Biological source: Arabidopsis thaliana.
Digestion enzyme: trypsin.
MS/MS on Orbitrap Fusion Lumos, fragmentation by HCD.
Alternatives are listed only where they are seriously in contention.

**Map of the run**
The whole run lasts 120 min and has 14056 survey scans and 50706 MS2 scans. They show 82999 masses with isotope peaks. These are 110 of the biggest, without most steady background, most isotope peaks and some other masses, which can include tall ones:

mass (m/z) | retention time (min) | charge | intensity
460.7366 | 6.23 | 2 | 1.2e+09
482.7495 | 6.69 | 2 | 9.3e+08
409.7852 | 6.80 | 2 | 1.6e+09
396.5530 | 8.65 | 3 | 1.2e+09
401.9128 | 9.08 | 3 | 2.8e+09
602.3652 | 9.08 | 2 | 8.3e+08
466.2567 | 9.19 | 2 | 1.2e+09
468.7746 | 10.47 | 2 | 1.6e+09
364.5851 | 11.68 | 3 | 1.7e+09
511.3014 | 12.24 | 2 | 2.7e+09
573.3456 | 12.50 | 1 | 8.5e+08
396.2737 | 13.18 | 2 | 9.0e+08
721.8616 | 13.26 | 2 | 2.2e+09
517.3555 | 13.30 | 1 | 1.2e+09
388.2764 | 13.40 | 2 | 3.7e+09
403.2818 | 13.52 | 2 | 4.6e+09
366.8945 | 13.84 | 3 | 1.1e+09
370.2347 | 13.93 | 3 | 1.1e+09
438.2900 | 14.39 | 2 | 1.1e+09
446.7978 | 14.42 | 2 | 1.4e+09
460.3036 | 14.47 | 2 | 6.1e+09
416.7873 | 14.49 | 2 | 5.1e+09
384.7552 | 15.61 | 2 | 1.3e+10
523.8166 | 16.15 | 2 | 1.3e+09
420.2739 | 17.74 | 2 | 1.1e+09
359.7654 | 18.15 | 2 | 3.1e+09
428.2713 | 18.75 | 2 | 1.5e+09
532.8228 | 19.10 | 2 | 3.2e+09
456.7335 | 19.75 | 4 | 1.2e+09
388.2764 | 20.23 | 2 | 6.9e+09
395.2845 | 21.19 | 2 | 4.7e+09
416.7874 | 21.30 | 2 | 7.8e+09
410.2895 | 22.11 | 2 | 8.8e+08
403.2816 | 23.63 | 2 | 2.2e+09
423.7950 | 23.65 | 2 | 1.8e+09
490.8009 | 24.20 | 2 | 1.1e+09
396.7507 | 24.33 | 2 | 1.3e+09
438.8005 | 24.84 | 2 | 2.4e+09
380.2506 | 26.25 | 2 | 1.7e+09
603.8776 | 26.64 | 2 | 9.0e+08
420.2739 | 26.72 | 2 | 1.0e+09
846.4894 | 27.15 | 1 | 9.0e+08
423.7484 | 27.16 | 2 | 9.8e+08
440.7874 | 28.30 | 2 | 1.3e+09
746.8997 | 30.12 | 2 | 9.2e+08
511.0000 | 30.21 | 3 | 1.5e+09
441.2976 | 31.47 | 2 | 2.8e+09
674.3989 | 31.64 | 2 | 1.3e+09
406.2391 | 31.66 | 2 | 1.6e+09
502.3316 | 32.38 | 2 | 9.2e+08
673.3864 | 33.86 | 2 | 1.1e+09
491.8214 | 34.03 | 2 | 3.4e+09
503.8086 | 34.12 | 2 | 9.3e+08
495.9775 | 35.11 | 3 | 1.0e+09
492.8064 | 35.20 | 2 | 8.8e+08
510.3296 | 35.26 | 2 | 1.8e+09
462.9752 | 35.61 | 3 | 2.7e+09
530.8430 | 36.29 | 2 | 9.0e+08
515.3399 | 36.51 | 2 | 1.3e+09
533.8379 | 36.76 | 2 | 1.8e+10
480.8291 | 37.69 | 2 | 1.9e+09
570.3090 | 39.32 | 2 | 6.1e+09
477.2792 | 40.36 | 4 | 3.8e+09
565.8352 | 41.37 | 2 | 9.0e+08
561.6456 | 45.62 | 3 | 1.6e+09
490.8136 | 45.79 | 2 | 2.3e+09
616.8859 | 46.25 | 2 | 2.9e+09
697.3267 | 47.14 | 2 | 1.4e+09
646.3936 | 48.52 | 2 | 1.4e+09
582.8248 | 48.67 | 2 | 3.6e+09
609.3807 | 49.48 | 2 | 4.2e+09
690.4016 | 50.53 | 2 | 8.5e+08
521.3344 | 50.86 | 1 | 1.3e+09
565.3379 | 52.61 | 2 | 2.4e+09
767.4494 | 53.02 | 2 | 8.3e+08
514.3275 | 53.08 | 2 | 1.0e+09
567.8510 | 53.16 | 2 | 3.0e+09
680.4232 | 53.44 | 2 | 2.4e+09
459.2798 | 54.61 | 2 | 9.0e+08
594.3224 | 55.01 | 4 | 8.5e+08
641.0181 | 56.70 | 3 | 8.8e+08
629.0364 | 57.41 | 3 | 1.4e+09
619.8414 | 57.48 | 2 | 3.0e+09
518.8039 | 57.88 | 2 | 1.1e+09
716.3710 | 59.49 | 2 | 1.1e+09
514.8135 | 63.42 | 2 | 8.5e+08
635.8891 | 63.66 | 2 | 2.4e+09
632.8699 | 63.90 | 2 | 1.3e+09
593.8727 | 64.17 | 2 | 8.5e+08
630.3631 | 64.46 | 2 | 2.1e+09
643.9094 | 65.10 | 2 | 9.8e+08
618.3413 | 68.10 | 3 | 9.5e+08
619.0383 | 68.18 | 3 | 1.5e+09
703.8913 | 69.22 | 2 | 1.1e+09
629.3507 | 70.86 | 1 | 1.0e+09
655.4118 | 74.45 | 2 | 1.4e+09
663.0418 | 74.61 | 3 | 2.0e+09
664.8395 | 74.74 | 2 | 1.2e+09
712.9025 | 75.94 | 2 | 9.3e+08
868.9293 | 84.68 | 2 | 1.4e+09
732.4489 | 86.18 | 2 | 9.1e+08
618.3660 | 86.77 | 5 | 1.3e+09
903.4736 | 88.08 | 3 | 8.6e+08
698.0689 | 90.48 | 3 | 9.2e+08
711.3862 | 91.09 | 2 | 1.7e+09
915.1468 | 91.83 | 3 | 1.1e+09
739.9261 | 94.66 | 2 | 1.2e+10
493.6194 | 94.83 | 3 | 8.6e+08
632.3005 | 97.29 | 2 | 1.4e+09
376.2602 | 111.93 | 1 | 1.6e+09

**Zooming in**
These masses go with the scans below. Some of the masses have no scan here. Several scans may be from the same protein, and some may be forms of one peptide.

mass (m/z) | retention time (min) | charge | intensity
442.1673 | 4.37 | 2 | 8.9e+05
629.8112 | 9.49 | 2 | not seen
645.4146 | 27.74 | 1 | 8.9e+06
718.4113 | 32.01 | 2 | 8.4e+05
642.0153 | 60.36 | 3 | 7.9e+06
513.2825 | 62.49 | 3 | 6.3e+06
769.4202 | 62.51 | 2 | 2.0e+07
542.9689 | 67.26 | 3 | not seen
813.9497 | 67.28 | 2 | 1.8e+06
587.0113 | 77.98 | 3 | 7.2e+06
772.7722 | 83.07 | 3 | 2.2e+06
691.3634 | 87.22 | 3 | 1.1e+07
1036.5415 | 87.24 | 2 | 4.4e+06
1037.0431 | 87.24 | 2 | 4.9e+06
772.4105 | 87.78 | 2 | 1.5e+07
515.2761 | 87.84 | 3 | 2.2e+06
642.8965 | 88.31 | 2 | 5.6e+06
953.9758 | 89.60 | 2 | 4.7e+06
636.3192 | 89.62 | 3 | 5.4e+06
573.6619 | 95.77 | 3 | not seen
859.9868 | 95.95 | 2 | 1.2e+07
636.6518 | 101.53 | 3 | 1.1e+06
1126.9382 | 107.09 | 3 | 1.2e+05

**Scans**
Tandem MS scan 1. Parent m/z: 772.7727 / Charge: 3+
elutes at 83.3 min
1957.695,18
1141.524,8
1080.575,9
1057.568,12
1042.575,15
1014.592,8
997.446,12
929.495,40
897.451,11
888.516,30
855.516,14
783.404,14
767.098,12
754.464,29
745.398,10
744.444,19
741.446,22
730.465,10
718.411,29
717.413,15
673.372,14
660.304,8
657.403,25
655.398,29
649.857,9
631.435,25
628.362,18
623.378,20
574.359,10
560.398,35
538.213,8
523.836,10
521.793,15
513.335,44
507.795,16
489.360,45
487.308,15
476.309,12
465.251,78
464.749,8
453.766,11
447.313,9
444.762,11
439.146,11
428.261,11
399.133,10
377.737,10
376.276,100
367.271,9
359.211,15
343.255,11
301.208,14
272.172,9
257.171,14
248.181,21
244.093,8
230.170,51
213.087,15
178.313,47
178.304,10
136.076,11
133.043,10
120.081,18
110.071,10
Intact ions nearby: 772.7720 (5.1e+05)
Matched peaks: 110.071 is imm. H, 120.081 is imm. F, 230.170 is whole tag, 257.171 is y2^2+, 301.208 is b1, 376.276 is y1, 444.762 is y5^2+, 487.308 is b3, 513.335 is y2, 628.362 is y3, 655.398 is b5, 741.446 is y4, 754.464 is b6, 767.098 is p-NH3^3+, 855.516 is b7, 888.516 is y5
First choice: (+229.16)-AVSPAVTSATNSLFLDHK(+229.16) (99%)

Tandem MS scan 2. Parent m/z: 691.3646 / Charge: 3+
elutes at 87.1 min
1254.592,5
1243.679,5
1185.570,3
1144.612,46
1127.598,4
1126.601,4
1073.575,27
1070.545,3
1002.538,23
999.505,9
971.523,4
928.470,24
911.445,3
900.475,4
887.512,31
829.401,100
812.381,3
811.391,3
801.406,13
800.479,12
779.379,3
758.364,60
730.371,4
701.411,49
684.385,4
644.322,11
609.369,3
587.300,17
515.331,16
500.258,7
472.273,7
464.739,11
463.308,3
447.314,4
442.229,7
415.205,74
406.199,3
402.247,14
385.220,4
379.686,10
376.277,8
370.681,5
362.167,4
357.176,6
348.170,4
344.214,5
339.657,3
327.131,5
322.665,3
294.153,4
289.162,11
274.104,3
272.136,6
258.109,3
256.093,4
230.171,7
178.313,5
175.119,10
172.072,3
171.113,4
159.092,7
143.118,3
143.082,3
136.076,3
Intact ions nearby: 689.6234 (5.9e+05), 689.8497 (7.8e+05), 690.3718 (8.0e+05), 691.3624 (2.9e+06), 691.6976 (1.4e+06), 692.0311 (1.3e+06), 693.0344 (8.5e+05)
Matched peaks: 143.082 is int AA, 143.118 is int AV-CO, 159.092 is imm. W, 171.113 is int AV, 172.072 is int GN, 175.119 is y1, 230.171 is whole tag, 256.093 is int ADS-H2O, 258.109 is int AAD, 272.136 is y2-NH3, 274.104 is int ADS, 289.162 is y2, 344.214 is b1, 357.176 is int VAAD, 385.220 is y3-NH3, 402.247 is y3, 472.273 is b2, 515.331 is y4, 587.300 is b3, 644.322 is b4, 684.385 is y5-NH3, 701.411 is y5, 730.371 is a5, 758.364 is b5, 800.479 is y6, 801.406 is a6, 811.391 is b6-H2O, 812.381 is b6-NH3, 829.401 is b6, 887.512 is y7, 900.475 is a7, 911.445 is b7-NH3, 928.470 is b7, 999.505 is b8, 1002.538 is y8, 1070.545 is b9, 1073.575 is y9, 1126.601 is y10-H2O, 1127.598 is y10-H2O isotope, 1144.612 is y10, 1185.570 is b10, 1243.679 is y11, 1254.592 is b11-H2O
First choice: (+229.16)-NQDGNAVAADSVWLLNR (99%)

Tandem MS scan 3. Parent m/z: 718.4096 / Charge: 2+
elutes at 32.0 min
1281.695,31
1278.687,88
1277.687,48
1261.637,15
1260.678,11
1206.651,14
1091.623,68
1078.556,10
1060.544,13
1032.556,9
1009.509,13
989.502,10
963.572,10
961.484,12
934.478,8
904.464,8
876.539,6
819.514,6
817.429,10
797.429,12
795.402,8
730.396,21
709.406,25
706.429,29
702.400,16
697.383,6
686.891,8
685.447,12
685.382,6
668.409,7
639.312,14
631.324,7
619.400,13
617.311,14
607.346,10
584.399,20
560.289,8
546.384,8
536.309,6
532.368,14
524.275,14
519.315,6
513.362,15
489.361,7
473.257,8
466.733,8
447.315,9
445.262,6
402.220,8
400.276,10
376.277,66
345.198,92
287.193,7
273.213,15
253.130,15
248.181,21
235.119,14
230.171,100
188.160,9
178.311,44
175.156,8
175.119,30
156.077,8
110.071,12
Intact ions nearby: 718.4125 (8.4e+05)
Matched peaks: 230.171 is whole tag, 345.198 is b1, 376.277 is y1, 402.220 is b2, 445.262 is a3, 473.257 is b3, 532.368 is y3, 560.289 is b4, 617.311 is b5, 619.400 is y4, 702.400 is a6, 706.429 is y5, 709.406 is p-H2O^2+, 730.396 is b6, 817.429 is b7, 819.514 is y6, 876.539 is y7, 904.464 is b8, 961.484 is b9, 963.572 is y8, 1032.556 is a10, 1060.544 is b10, 1091.623 is y10
First choice: (+229.16)-N(+0.98)GASGISSGVK(+229.16) (99%)

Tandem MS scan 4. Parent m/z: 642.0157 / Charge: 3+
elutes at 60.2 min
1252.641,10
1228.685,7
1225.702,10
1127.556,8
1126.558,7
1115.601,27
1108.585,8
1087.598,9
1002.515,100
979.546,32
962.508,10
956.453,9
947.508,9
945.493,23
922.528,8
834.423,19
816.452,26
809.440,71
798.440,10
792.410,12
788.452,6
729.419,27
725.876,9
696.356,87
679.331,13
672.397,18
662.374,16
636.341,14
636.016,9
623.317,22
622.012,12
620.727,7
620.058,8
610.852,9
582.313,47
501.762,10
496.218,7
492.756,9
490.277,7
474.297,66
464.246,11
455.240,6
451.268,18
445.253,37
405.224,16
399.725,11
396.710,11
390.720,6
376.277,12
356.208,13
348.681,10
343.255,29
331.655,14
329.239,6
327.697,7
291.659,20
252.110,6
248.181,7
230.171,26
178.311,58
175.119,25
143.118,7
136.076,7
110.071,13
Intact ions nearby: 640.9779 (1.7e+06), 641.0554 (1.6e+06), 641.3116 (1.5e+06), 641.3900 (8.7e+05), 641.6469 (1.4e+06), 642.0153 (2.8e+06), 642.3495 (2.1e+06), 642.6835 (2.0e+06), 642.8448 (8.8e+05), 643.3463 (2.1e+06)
Matched peaks: 110.071 is imm. H, 175.119 is y1, 230.171 is whole tag, 252.110 is int NH, 291.659 is y5^2+, 343.255 is b1, 348.681 is y6^2+, 396.710 is y7-NH3^2+, 405.224 is y7^2+, 445.253 is y4, 474.297 is b2, 490.277 is y9^2+, 582.313 is y5, 636.016 is p-H2O^3+, 636.341 is p-NH3^3+, 672.397 is b4, 679.331 is y6-NH3, 696.356 is y6, 725.876 is y14^2+, 729.419 is b5, 788.452 is a6, 792.410 is y7-NH3, 798.440 is b6-H2O, 809.440 is y7, 816.452 is b6, 922.528 is y8, 945.493 is b7, 979.546 is y9, 1002.515 is b8, 1108.585 is y10, 1115.601 is b9, 1228.685 is b10, 1252.641 is y12
First choice: (+229.16)-IMPTGSEGILNHGNVR (99%)

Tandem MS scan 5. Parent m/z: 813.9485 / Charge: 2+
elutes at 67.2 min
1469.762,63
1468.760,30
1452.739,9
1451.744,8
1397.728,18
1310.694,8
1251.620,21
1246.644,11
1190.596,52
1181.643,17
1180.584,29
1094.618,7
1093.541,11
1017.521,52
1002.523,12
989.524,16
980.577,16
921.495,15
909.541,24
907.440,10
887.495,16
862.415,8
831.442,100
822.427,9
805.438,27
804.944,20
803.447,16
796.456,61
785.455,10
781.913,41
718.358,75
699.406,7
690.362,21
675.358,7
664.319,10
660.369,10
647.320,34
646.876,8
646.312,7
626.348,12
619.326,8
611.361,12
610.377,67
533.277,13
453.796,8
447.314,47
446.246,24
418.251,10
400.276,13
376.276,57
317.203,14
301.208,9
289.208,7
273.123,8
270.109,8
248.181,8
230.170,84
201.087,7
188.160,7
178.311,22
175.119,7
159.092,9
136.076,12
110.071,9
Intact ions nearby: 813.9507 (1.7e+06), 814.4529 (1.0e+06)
Matched peaks: 136.076 is imm. Y, 159.092 is imm. W, 230.170 is whole tag, 289.208 is a1, 317.203 is b1, 376.276 is y1, 418.251 is a2, 446.246 is b2, 447.314 is y2, 533.277 is b3, 610.377 is y3, 619.326 is a4, 647.320 is b4, 690.362 is a5, 718.358 is b5, 796.456 is y4, 803.447 is a6, 804.944 is p-H2O^2+, 805.438 is p-NH3^2+, 831.442 is b6, 909.541 is y5, 980.577 is y6, 989.524 is a7, 1017.521 is b7, 1094.618 is y7, 1180.584 is b8, 1181.643 is y8, 1251.620 is b9, 1310.694 is y9
First choice: (+229.16)-SESNALWYAK(+229.16) (99%)

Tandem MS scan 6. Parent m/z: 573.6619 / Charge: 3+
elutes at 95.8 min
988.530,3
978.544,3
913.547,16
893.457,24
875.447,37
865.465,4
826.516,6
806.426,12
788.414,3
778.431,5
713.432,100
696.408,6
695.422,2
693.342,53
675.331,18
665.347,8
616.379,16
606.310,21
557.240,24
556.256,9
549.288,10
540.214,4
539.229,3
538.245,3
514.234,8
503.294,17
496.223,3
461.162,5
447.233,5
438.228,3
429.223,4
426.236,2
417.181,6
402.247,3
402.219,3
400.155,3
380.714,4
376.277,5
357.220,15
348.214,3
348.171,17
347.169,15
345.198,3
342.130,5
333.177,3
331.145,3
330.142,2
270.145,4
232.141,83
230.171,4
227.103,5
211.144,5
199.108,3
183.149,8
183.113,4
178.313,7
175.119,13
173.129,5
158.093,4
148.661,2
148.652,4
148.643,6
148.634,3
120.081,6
Matched peaks: 120.081 is imm. F, 158.093 is y1-NH3, 175.119 is y1, 183.149 is int LP-CO, 211.144 is int LP, 230.171 is whole tag, 345.198 is b1, 348.214 is y6-H2O^2+, 357.220 is y6^2+, 402.219 is b2, 402.247 is y3, 426.236 is int PLTN, 503.294 is y4, 549.288 is b3, 606.310 is b4, 616.379 is y5, 665.347 is a5, 675.331 is b5-H2O, 693.342 is b5, 695.422 is y6-H2O, 696.408 is y6-NH3, 713.432 is y6, 778.431 is a6, 788.414 is b6-H2O, 806.426 is b6, 826.516 is y7, 865.465 is a7, 875.447 is b7-H2O, 893.457 is b7, 913.547 is y8, 988.530 is b8-H2O
First choice: (+229.16)-DGFGSISLPLTNLR (99%)

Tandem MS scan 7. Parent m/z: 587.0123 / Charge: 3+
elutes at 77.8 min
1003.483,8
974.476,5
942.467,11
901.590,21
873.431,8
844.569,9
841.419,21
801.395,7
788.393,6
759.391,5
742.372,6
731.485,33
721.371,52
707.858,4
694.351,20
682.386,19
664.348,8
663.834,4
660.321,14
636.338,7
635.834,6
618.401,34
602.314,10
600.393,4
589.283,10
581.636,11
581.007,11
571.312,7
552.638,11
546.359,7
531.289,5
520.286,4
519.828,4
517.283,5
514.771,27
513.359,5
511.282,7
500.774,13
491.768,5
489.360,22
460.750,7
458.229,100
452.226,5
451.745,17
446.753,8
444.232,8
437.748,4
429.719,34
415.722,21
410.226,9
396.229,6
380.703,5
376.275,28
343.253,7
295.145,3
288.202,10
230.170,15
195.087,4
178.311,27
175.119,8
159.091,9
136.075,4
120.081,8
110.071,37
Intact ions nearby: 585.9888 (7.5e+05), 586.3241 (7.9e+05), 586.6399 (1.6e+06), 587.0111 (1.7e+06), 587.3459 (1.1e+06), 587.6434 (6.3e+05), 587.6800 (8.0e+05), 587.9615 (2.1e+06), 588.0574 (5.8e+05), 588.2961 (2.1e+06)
Matched peaks: 110.071 is imm. H, 120.081 is imm. F, 195.087 is int GH, 230.170 is whole tag, 376.275 is y1, 429.719 is b6^2+, 458.229 is b7^2+, 489.360 is y2, 514.771 is b8^2+, 517.283 is b3, 519.828 is y7^2+, 571.312 is b9^2+, 581.007 is p-H2O^3+, 600.393 is y3-H2O, 618.401 is y3, 635.834 is b10^2+, 636.338 is b10^2+ isotope, 664.348 is b4, 721.371 is b5, 731.485 is y4, 844.569 is y5, 901.590 is y6
First choice: (+229.16)-EASFGHGLLEIK(+229.16) (99%)

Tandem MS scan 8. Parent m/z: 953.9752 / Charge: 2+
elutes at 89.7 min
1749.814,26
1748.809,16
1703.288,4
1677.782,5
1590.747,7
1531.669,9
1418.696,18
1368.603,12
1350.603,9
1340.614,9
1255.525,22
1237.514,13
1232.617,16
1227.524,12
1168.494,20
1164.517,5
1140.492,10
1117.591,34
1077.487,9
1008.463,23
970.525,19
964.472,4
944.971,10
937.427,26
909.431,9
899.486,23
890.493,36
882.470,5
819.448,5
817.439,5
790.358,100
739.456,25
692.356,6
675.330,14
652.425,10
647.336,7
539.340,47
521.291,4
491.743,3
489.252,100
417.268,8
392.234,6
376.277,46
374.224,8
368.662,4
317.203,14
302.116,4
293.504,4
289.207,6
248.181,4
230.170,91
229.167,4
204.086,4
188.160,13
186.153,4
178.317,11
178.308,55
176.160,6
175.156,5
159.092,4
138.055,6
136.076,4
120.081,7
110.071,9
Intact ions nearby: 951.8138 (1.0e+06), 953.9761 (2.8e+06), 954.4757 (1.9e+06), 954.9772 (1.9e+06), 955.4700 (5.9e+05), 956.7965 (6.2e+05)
Matched peaks: 120.081 is imm. F, 136.076 is imm. Y, 159.092 is imm. W, 230.170 is whole tag, 289.207 is a1, 302.116 is int DW, 317.203 is b1, 374.224 is b2, 376.277 is y1, 489.252 is b3, 539.340 is y2, 647.336 is a4, 652.425 is y3, 675.330 is b4, 739.456 is y4, 790.358 is b5, 899.486 is y5, 909.431 is a6, 937.427 is b6, 944.971 is p-H2O^2+, 970.525 is y6, 1008.463 is b7, 1117.591 is y7, 1140.492 is a8, 1168.494 is b8, 1227.524 is a9, 1232.617 is y8, 1237.514 is b9-H2O, 1255.525 is b9, 1340.614 is a10, 1350.603 is b10-H2O, 1368.603 is b10, 1418.696 is y9, 1531.669 is b11, 1590.747 is y11
First choice: (+229.16)-SGDWDFAC(+57.02)SIYK(+229.16) (99%)

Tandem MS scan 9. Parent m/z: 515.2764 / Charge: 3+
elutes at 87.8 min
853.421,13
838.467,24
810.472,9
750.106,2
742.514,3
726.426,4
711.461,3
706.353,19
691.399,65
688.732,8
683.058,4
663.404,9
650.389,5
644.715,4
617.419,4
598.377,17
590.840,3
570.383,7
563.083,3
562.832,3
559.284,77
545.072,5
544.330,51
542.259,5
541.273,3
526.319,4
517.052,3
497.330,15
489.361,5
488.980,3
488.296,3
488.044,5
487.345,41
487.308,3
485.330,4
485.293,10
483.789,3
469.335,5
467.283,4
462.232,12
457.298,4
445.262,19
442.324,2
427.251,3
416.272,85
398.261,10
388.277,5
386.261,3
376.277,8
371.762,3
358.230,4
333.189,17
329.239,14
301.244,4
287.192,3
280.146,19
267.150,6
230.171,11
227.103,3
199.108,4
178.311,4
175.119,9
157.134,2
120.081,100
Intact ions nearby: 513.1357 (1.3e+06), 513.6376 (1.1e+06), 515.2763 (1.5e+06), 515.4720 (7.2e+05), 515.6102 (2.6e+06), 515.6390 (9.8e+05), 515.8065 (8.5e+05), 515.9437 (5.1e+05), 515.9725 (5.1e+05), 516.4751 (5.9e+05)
Matched peaks: 120.081 is imm. F, 175.119 is y1, 199.108 is int PE-CO, 227.103 is int PE, 230.171 is whole tag, 280.146 is y5^2+, 287.192 is b1, 333.189 is y3, 358.230 is b2, 427.251 is b3-H2O, 445.262 is b3, 462.232 is y4, 526.319 is b4-H2O, 541.273 is y5-H2O, 542.259 is y5-NH3, 544.330 is b4, 559.284 is y5, 663.404 is a5, 691.399 is b5, 706.353 is y6, 810.472 is a6, 838.467 is b6, 853.421 is y7
First choice: (+229.16)-GASVFFFPEGTR (99%)

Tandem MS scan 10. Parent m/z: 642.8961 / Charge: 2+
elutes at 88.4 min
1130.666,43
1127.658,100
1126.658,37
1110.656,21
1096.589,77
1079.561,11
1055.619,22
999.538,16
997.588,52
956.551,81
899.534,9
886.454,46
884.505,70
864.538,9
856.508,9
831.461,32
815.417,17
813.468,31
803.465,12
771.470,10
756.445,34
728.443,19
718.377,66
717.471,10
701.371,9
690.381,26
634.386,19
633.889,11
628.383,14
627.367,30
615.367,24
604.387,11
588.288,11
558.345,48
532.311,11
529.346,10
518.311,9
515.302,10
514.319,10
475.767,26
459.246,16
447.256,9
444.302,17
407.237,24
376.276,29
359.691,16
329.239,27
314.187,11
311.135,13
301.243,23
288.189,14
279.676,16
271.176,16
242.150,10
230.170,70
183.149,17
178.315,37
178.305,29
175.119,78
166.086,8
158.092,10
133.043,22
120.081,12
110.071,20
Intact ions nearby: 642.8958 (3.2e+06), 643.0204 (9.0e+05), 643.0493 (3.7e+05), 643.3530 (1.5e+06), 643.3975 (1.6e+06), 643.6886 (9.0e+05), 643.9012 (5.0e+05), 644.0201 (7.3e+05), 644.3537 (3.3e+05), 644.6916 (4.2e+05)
Matched peaks: 158.092 is y1-NH3, 175.119 is y1, 230.170 is whole tag, 242.150 is int IGA, 271.176 is y2-NH3, 301.243 is a1, 329.239 is b1, 514.319 is b3, 529.346 is y5, 633.889 is p-H2O^2+, 634.386 is p-NH3^2+, 756.445 is b5, 771.470 is y7, 813.468 is b6, 856.508 is a7, 884.505 is b7, 899.534 is y8, 956.551 is y9, 997.588 is b8
First choice: (+229.16)-VGQEIGALLR (99%)
Probably co-isolated: (+229.16)-TLNC(+57.02)LPIANIEHFR [z=3] - 444.302 is b2, 459.246 is y3, 558.345 is b3, 588.288 is y4, 701.371 is y5, 718.377 is b4, 815.417 is y6, 831.461 is b5, 886.454 is y7, 999.538 is y8, 1096.589 is y9

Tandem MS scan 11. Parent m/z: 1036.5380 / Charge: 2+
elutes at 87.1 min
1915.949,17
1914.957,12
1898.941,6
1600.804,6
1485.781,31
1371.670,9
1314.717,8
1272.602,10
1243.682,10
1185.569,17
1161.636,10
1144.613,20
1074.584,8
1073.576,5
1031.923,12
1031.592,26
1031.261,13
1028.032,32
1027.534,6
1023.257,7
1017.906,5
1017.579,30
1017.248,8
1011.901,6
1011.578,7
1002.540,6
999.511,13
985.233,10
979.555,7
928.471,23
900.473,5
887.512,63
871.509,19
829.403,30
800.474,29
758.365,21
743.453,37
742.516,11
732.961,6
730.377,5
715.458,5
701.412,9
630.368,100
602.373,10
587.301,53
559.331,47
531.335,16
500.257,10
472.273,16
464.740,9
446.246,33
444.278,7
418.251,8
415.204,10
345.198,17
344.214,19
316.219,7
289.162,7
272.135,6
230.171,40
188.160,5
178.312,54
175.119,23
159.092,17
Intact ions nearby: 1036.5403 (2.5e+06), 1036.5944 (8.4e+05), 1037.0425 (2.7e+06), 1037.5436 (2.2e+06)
The same neutral mass as scan 2, in a different charge state and at about the same time. The peaks in common include that scan's y2, y5, y6, y7, y8, y9, y10 and y11.
Matched peaks: 159.092 is imm. W, 175.119 is y1, 230.171 is whole tag, 272.135 is y2-NH3, 289.162 is y2, 316.219 is a1, 344.214 is b1, 444.278 is a2, 472.273 is b2, 587.301 is b3, 701.412 is y5, 758.365 is b5, 800.474 is y6, 829.403 is b6, 887.512 is y7, 900.473 is a7, 928.471 is b7, 999.511 is b8, 1002.540 is y8, 1027.534 is p-H2O^2+, 1028.032 is p-NH3^2+, 1073.576 is y9, 1144.613 is y10, 1185.569 is b10, 1243.682 is y11, 1272.602 is b11, 1314.717 is y12, 1371.670 is b12, 1485.781 is y14, 1600.804 is y15
First choice: (+229.16)-NQDGNAVAADSVWLLNR (99%)

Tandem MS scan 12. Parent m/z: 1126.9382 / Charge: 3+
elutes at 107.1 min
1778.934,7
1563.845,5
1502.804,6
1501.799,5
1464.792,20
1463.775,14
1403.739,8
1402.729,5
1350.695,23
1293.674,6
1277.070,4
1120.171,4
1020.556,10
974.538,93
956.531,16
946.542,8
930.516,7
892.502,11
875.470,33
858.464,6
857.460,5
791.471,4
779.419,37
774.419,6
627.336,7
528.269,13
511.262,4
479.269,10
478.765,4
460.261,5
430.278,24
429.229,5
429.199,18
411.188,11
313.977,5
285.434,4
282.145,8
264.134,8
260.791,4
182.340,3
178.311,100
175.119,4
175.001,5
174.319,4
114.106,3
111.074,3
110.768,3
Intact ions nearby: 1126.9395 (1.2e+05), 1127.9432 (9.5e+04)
Matched peaks: 175.119 is y1, 429.199 is int PTTE, 430.278 is y4, 460.261 is b2, 528.269 is int PTTEV, 627.336 is int PTTEVV, 774.419 is b6, 779.419 is y7, 857.460 is b7-H2O, 858.464 is b7-H2O isotope, 875.470 is b7, 892.502 is y8, 946.542 is a8, 956.531 is b8-H2O, 974.538 is b8, 1020.556 is y9, 1293.674 is y11, 1350.695 is y12, 1402.729 is b12, 1403.739 is b12 isotope, 1463.775 is y13, 1501.799 is b13, 1502.804 is b13 isotope
First choice: (+229.16)-ETISGGTVPTTEVVSQVLGC(+57.02)LQLPHDAALR with an M+1 precursor (85%); else (+229.16)-ETISGGTVPTTEVVSQ(+0.98)VLGC(+57.02)LQLPHDAALR (5%)

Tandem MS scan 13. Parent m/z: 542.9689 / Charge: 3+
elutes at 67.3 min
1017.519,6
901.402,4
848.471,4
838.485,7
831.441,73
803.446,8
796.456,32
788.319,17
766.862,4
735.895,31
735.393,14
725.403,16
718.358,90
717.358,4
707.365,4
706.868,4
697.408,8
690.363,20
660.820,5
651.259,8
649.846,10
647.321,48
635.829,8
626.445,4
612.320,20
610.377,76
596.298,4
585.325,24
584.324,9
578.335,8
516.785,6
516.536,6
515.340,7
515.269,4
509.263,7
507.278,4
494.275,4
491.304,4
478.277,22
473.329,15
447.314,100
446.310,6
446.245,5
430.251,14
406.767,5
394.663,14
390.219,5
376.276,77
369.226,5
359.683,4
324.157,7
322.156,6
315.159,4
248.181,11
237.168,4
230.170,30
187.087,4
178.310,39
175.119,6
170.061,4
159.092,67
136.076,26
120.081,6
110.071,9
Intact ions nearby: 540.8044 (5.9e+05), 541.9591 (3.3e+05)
The same neutral mass as scan 5, at another charge and at about the same time. Recurring here: that scan's b4, b5, b6, b7, y1, y2, y3 and y4.
Matched peaks: 136.076 is imm. Y, 159.092 is imm. W, 230.170 is whole tag, 376.276 is y1, 390.219 is y4-NH3^2+, 446.245 is b2, 447.314 is y2, 515.269 is b3-H2O, 610.377 is y3, 647.321 is b4, 690.363 is a5, 718.358 is b5, 796.456 is y4, 803.446 is a6, 831.441 is b6, 1017.519 is b7
First choice: (+229.16)-SESNALWYAK(+229.16) (99%)

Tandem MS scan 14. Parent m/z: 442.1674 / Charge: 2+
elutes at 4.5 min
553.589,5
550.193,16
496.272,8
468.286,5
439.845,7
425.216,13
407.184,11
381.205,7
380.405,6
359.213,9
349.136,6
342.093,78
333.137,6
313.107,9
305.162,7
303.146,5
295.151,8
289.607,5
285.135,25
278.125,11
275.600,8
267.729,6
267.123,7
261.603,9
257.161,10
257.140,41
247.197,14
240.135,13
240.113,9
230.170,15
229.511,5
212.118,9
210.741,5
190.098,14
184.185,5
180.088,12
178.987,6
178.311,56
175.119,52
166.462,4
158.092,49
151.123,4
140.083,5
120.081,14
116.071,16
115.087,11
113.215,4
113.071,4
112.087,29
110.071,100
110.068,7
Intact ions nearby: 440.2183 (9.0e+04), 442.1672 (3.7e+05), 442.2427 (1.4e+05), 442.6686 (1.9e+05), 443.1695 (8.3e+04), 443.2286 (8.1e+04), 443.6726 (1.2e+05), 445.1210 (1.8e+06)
Matched peaks: no ion series assigned
First choice: no peptide assigned

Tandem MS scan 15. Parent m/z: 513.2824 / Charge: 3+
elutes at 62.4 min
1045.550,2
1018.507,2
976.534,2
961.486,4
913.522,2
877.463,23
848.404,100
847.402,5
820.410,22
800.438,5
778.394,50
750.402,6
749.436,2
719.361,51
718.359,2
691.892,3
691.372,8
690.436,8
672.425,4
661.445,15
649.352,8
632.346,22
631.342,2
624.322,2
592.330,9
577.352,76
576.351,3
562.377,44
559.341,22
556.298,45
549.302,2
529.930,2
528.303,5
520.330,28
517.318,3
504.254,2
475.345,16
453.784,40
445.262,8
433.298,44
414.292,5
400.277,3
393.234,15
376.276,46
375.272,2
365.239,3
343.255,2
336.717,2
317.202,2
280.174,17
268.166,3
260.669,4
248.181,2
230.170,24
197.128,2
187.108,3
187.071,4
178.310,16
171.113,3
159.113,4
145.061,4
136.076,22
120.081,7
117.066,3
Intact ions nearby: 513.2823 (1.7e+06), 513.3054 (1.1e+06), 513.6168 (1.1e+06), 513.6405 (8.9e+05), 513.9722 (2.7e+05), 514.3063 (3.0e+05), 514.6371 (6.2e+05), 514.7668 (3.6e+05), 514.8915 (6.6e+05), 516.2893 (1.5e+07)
Matched peaks: 117.066 is int GS-CO, 136.076 is imm. Y, 145.061 is int GS, 171.113 is int IG, 230.170 is whole tag, 260.669 is y3^2+, 280.174 is y4-H2O^2+, 336.717 is y5-H2O^2+, 365.239 is a1, 376.276 is y1, 393.234 is b1, 433.298 is y2, 520.330 is y3, 528.303 is a2, 556.298 is b2, 559.341 is y4-H2O, 577.352 is y4, 672.425 is y5-H2O, 690.436 is y5, 691.372 is a3, 719.361 is b3, 820.410 is a4, 848.404 is b4, 961.486 is b5, 1018.507 is b6
First choice: (+229.16)-YYYEIGSGK(+229.16) (99%)

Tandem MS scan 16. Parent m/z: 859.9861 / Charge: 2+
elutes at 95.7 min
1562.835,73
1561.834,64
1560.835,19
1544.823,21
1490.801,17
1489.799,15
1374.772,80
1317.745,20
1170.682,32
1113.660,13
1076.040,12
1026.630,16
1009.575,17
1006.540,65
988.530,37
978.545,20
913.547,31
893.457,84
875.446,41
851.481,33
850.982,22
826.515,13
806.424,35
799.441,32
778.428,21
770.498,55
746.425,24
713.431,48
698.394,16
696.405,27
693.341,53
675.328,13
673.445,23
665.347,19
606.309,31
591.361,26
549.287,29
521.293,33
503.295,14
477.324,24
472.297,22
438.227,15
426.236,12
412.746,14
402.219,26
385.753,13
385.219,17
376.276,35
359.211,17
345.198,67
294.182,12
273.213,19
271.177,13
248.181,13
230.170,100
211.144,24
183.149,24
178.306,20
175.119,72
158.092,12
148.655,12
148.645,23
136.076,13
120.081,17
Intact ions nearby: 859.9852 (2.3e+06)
Same neutral mass as scan 6, in a different charge state and at about the same time. The peaks in common include scan 6's b5, b6, b7, y1, y4, y6, y7 and y8.
Matched peaks: 120.081 is imm. F, 158.092 is y1-NH3, 175.119 is y1, 183.149 is int LP-CO, 211.144 is int LP, 230.170 is whole tag, 271.177 is y2-NH3, 345.198 is b1, 385.219 is y3-NH3, 402.219 is b2, 426.236 is int PLTN, 503.295 is y4, 521.293 is a3, 549.287 is b3, 606.309 is b4, 665.347 is a5, 675.328 is b5-H2O, 693.341 is b5, 696.405 is y6-NH3, 713.431 is y6, 778.428 is a6, 806.424 is b6, 826.515 is y7, 850.982 is p-H2O^2+, 851.481 is p-NH3^2+, 875.446 is b7-H2O, 893.457 is b7, 913.547 is y8, 978.545 is a8, 988.530 is b8-H2O, 1006.540 is b8, 1026.630 is y9, 1113.660 is y10, 1170.682 is y11, 1374.772 is y13
First choice: (+229.16)-DGFGSISLPLTNLR (99%)

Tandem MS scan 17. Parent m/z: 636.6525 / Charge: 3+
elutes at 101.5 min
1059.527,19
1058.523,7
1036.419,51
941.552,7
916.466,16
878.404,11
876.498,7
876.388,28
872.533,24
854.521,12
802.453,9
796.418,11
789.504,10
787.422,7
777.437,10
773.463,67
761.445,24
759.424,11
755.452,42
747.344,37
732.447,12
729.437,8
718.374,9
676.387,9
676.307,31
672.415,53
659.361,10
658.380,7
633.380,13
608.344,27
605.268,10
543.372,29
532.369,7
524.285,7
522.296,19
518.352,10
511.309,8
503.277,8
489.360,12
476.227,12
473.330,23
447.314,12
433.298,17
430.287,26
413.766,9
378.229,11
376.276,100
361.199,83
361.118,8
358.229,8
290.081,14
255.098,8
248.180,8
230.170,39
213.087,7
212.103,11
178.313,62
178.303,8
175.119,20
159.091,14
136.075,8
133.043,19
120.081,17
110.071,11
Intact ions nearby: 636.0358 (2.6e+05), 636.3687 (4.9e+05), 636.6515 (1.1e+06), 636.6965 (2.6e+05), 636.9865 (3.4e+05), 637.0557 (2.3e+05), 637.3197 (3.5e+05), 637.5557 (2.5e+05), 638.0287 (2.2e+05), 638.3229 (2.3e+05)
Matched peaks: 133.043 is imm. C(cam), 159.091 is imm. W, 175.119 is y1, 230.170 is whole tag, 290.081 is int C(+57.02)E, 361.118 is int C(+57.02)EA, 361.199 is y2, 430.287 is b2, 476.227 is y3, 543.372 is b3, 605.268 is y4, 672.415 is b4, 676.307 is y5, 747.344 is y6, 755.452 is b5-H2O, 773.463 is b5, 854.521 is b6-H2O, 872.533 is b6, 876.388 is y7, 1036.419 is y8
First choice: (+229.16)-TVLETVC(+57.02)EAAEDWR (99%)
Probably co-isolated: (+229.16)-LSGGDHIHAGTVVGK(+229.16) [z=3] - 376.276 is y1, 433.298 is y2, 532.369 is y3, 659.361 is b5, 789.504 is y6, 796.418 is b6

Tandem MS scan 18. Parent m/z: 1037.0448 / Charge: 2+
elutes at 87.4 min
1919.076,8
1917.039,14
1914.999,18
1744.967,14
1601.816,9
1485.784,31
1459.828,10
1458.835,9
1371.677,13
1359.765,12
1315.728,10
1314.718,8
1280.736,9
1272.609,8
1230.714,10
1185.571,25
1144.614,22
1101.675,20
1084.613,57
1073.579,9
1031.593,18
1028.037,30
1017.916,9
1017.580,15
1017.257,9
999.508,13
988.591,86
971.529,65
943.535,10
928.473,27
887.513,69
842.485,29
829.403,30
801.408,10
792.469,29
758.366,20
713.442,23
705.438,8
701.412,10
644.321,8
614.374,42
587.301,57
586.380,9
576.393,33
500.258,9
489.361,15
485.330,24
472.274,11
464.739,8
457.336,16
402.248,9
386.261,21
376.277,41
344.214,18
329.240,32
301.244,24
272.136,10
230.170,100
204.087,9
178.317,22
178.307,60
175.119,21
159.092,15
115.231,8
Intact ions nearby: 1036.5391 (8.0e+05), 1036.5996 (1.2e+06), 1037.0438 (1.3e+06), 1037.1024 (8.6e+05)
Matched peaks: 159.092 is imm. W, 175.119 is y1, 230.170 is whole tag, 272.136 is y2-NH3, 344.214 is b1, 402.248 is y3, 472.274 is b2, 587.301 is b3, 644.321 is b4, 701.412 is y5, 758.366 is b5, 801.408 is a6, 829.403 is b6, 887.513 is y7, 928.473 is b7, 999.508 is b8, 1028.037 is p-NH3^2+, 1073.579 is y9, 1144.614 is y10, 1185.571 is b10, 1272.609 is b11, 1314.718 is y12, 1315.728 is y12 isotope, 1371.677 is b12, 1485.784 is y14
First choice: (+229.16)-NQDGNAVAADSVWLLNR with an M+1 precursor (99%)

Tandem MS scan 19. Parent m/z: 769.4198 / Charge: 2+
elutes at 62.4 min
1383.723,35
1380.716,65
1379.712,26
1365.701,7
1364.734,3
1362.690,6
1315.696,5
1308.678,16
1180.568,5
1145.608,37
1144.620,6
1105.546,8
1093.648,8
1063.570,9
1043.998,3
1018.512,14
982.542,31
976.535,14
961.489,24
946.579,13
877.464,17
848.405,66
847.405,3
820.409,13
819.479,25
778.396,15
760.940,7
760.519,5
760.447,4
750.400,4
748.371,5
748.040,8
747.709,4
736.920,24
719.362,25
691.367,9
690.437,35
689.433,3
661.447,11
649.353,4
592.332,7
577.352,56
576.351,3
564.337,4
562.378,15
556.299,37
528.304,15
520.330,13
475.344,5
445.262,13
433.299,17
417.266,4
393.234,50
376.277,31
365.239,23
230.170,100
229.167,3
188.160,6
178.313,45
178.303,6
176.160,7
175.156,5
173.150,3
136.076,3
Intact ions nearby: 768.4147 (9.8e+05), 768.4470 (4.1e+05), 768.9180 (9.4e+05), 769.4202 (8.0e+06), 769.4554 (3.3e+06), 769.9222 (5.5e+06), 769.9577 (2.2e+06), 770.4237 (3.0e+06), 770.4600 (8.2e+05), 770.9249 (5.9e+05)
The same neutral mass as scan 15, in a different charge state and at about the same time. The peaks in common include scan 15's b4, b5, b6, y1, y2, y3, y4 and y5.
Matched peaks: 136.076 is imm. Y, 230.170 is whole tag, 365.239 is a1, 376.277 is y1, 393.234 is b1, 433.299 is y2, 520.330 is y3, 528.304 is a2, 556.299 is b2, 577.352 is y4, 690.437 is y5, 691.367 is a3, 719.362 is b3, 819.479 is y6, 820.409 is a4, 848.405 is b4, 961.489 is b5, 982.542 is y7, 1018.512 is b6, 1105.546 is b7, 1145.608 is y8
First choice: (+229.16)-YYYEIGSGK(+229.16) (99%)

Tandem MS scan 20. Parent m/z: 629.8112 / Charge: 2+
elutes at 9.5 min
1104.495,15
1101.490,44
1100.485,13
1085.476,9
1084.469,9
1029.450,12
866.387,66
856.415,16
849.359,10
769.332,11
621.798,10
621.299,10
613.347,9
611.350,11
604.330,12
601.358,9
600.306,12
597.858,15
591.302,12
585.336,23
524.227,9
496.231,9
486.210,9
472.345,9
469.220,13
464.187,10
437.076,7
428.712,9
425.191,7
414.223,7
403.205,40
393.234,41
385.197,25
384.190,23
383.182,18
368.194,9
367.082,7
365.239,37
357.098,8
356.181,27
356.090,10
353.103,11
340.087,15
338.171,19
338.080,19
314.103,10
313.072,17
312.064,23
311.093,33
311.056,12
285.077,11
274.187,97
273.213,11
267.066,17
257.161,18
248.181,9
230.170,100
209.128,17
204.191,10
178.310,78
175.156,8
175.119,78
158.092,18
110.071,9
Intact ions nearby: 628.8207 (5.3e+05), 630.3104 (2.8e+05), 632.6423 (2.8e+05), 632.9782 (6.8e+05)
Matched peaks: 110.071 is imm. H, 158.092 is y1-NH3, 175.119 is y1, 230.170 is whole tag, 365.239 is a1, 385.197 is y3-H2O, 393.234 is b1, 403.205 is y3, 428.712 is b5^2+, 464.187 is int PNHD, 604.330 is b3, 621.299 is p-NH3^2+, 621.798 is p-NH3^2+ isotope, 769.332 is y6, 849.359 is y7-NH3, 856.415 is b5, 866.387 is y7
First choice: (+229.16)-YPNHDNNR (99%)

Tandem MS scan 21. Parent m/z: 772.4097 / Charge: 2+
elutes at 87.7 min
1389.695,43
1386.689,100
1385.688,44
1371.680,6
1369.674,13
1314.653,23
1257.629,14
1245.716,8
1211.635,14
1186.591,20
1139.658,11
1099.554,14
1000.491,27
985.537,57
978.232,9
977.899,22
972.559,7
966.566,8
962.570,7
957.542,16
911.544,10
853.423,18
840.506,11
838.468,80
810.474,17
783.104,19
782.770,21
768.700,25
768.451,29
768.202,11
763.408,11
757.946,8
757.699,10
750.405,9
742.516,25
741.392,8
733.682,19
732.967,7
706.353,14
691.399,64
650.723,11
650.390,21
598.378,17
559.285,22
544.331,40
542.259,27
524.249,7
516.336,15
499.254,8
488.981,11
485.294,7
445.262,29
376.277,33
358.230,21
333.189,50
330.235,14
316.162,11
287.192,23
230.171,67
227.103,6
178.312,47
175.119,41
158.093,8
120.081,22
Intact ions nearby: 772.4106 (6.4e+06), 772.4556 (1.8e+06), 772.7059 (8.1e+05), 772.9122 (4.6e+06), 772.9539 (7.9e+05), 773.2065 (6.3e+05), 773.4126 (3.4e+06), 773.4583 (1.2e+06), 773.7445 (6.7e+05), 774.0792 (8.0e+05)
Same neutral mass as scan 9, in a different charge state and at about the same time. Shared peaks include that scan's b4, b5, b6, y1, y3, y5, y6 and y7.
Matched peaks: 120.081 is imm. F, 158.093 is y1-NH3, 175.119 is y1, 227.103 is int PE, 230.171 is whole tag, 287.192 is b1, 316.162 is y3-NH3, 330.235 is a2, 333.189 is y3, 358.230 is b2, 445.262 is b3, 516.336 is a4, 542.259 is y5-NH3, 544.331 is b4, 559.285 is y5, 691.399 is b5, 706.353 is y6, 763.408 is p-H2O^2+, 810.474 is a6, 838.468 is b6, 853.423 is y7, 957.542 is a7, 985.537 is b7, 1000.491 is y8, 1099.554 is y9, 1186.591 is y10, 1211.635 is b9, 1257.629 is y11
First choice: (+229.16)-GASVFFFPEGTR (99%)

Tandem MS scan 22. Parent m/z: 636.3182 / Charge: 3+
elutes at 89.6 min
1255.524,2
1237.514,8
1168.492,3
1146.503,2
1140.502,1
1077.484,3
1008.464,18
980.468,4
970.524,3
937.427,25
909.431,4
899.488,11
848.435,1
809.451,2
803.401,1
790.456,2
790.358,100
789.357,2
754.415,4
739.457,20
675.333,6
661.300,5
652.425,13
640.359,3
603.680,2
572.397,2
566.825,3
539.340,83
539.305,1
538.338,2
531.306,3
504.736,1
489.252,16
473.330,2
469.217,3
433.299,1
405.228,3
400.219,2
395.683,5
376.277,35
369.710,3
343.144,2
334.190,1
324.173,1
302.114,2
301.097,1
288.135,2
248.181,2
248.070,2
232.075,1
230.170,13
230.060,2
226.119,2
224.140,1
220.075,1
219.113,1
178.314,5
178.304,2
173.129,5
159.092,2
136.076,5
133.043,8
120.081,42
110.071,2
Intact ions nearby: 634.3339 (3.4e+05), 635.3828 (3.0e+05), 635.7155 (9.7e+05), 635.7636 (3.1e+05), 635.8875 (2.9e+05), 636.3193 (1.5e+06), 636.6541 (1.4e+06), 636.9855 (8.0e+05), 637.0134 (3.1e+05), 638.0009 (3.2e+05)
Same neutral mass as scan 8, at another charge and at about the same time. Recurring here: scan 8's b8, b9, y1, y2, y3, y4, y5 and y6.
Matched peaks: 120.081 is imm. F, 133.043 is imm. C(cam), 136.076 is imm. Y, 159.092 is imm. W, 219.113 is int FA, 220.075 is int C(+57.02)S-CO, 230.060 is int C(+57.02)S-H2O, 230.170 is whole tag, 232.075 is int AC(+57.02), 248.070 is int C(+57.02)S, 302.114 is int DW, 376.277 is y1, 489.252 is b3, 539.340 is y2, 652.425 is y3, 675.333 is b4, 739.457 is y4, 790.358 is b5, 899.488 is y5, 909.431 is a6, 937.427 is b6, 970.524 is y6, 980.468 is a7, 1008.464 is b7, 1140.502 is a8, 1168.492 is b8, 1237.514 is b9-H2O, 1255.524 is b9
First choice: (+229.16)-SGDWDFAC(+57.02)SIYK(+229.16) (99%)

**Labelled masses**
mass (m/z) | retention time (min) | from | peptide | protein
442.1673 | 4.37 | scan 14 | unknown | -
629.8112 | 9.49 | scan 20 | (+229.16)-YPNHDNNR | PAP12
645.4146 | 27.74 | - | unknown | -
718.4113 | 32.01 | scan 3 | (+229.16)-N(+0.98)GASGISSGVK(+229.16) | ABCF5
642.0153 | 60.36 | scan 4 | (+229.16)-IMPTGSEGILNHGNVR | LPAT1
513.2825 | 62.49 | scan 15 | (+229.16)-YYYEIGSGK(+229.16) | PAP12
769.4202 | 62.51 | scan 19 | (+229.16)-YYYEIGSGK(+229.16) | PAP12
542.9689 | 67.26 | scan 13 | (+229.16)-SESNALWYAK(+229.16) | PAP2
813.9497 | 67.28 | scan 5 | (+229.16)-SESNALWYAK(+229.16) | PAP2
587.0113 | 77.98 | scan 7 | (+229.16)-EASFGHGLLEIK(+229.16) | PAP12
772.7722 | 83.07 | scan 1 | (+229.16)-AVSPAVTSATNSLFLDHK(+229.16) | MRL1
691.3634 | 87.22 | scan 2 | (+229.16)-NQDGNAVAADSVWLLNR | PAP12
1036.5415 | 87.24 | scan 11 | (+229.16)-NQDGNAVAADSVWLLNR | PAP12
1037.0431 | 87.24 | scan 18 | (+229.16)-NQDGNAVAADSVWLLNR with an M+1 precursor | PAP12
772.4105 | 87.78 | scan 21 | (+229.16)-GASVFFFPEGTR | LPAT1
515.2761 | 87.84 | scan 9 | (+229.16)-GASVFFFPEGTR | LPAT1
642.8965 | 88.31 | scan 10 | (+229.16)-VGQEIGALLR | MRL1
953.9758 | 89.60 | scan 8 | (+229.16)-SGDWDFAC(+57.02)SIYK(+229.16) | MRL1
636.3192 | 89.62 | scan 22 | (+229.16)-SGDWDFAC(+57.02)SIYK(+229.16) | MRL1
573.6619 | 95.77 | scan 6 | (+229.16)-DGFGSISLPLTNLR | PAP2
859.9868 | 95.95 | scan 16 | (+229.16)-DGFGSISLPLTNLR | PAP2
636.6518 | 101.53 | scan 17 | (+229.16)-TVLETVC(+57.02)EAAEDWR | ABCF5
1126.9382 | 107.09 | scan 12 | (+229.16)-ETISGGTVPTTEVVSQVLGC(+57.02)LQLPHDAALR with an M+1 precursor | MRL1

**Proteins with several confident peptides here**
- Scans 1, 8, 10, 12 and 22: 4 peptides of Pentatricopeptide repeat-containing protein MRL1, chloroplastic (MRL1, Q0WLC6). These scans cover residues 304-321, 657-668, 867-896 and 1014-1023 of its 1089 residues.
- Scans 2, 7, 11, 15, 18, 19 and 20: 4 peptides of Fe(3+)-Zn(2+) purple acid phosphatase 12 (PAP12, Q38924). These scans cover residues 134-142, 204-211, 417-428 and 440-456 of its 469 residues.
- Scans 3 and 17: 2 peptides of ABC transporter F family member 5 (ABCF5, Q9LV93). These scans cover residues 89-99 and 506-519 of its 692 residues.
- Scans 4, 9 and 21: 2 peptides of 1-acyl-sn-glycerol-3-phosphate acyltransferase LPAT1, chloroplastic (LPAT1, Q8GXU8). These scans cover residues 266-277 and 312-327 of its 356 residues.
- Scans 5, 6, 13 and 16: 2 peptides of Probable inactive purple acid phosphatase 2 (PAP2, Q9LMG7). These scans cover residues 83-96 and 609-618 of its 656 residues.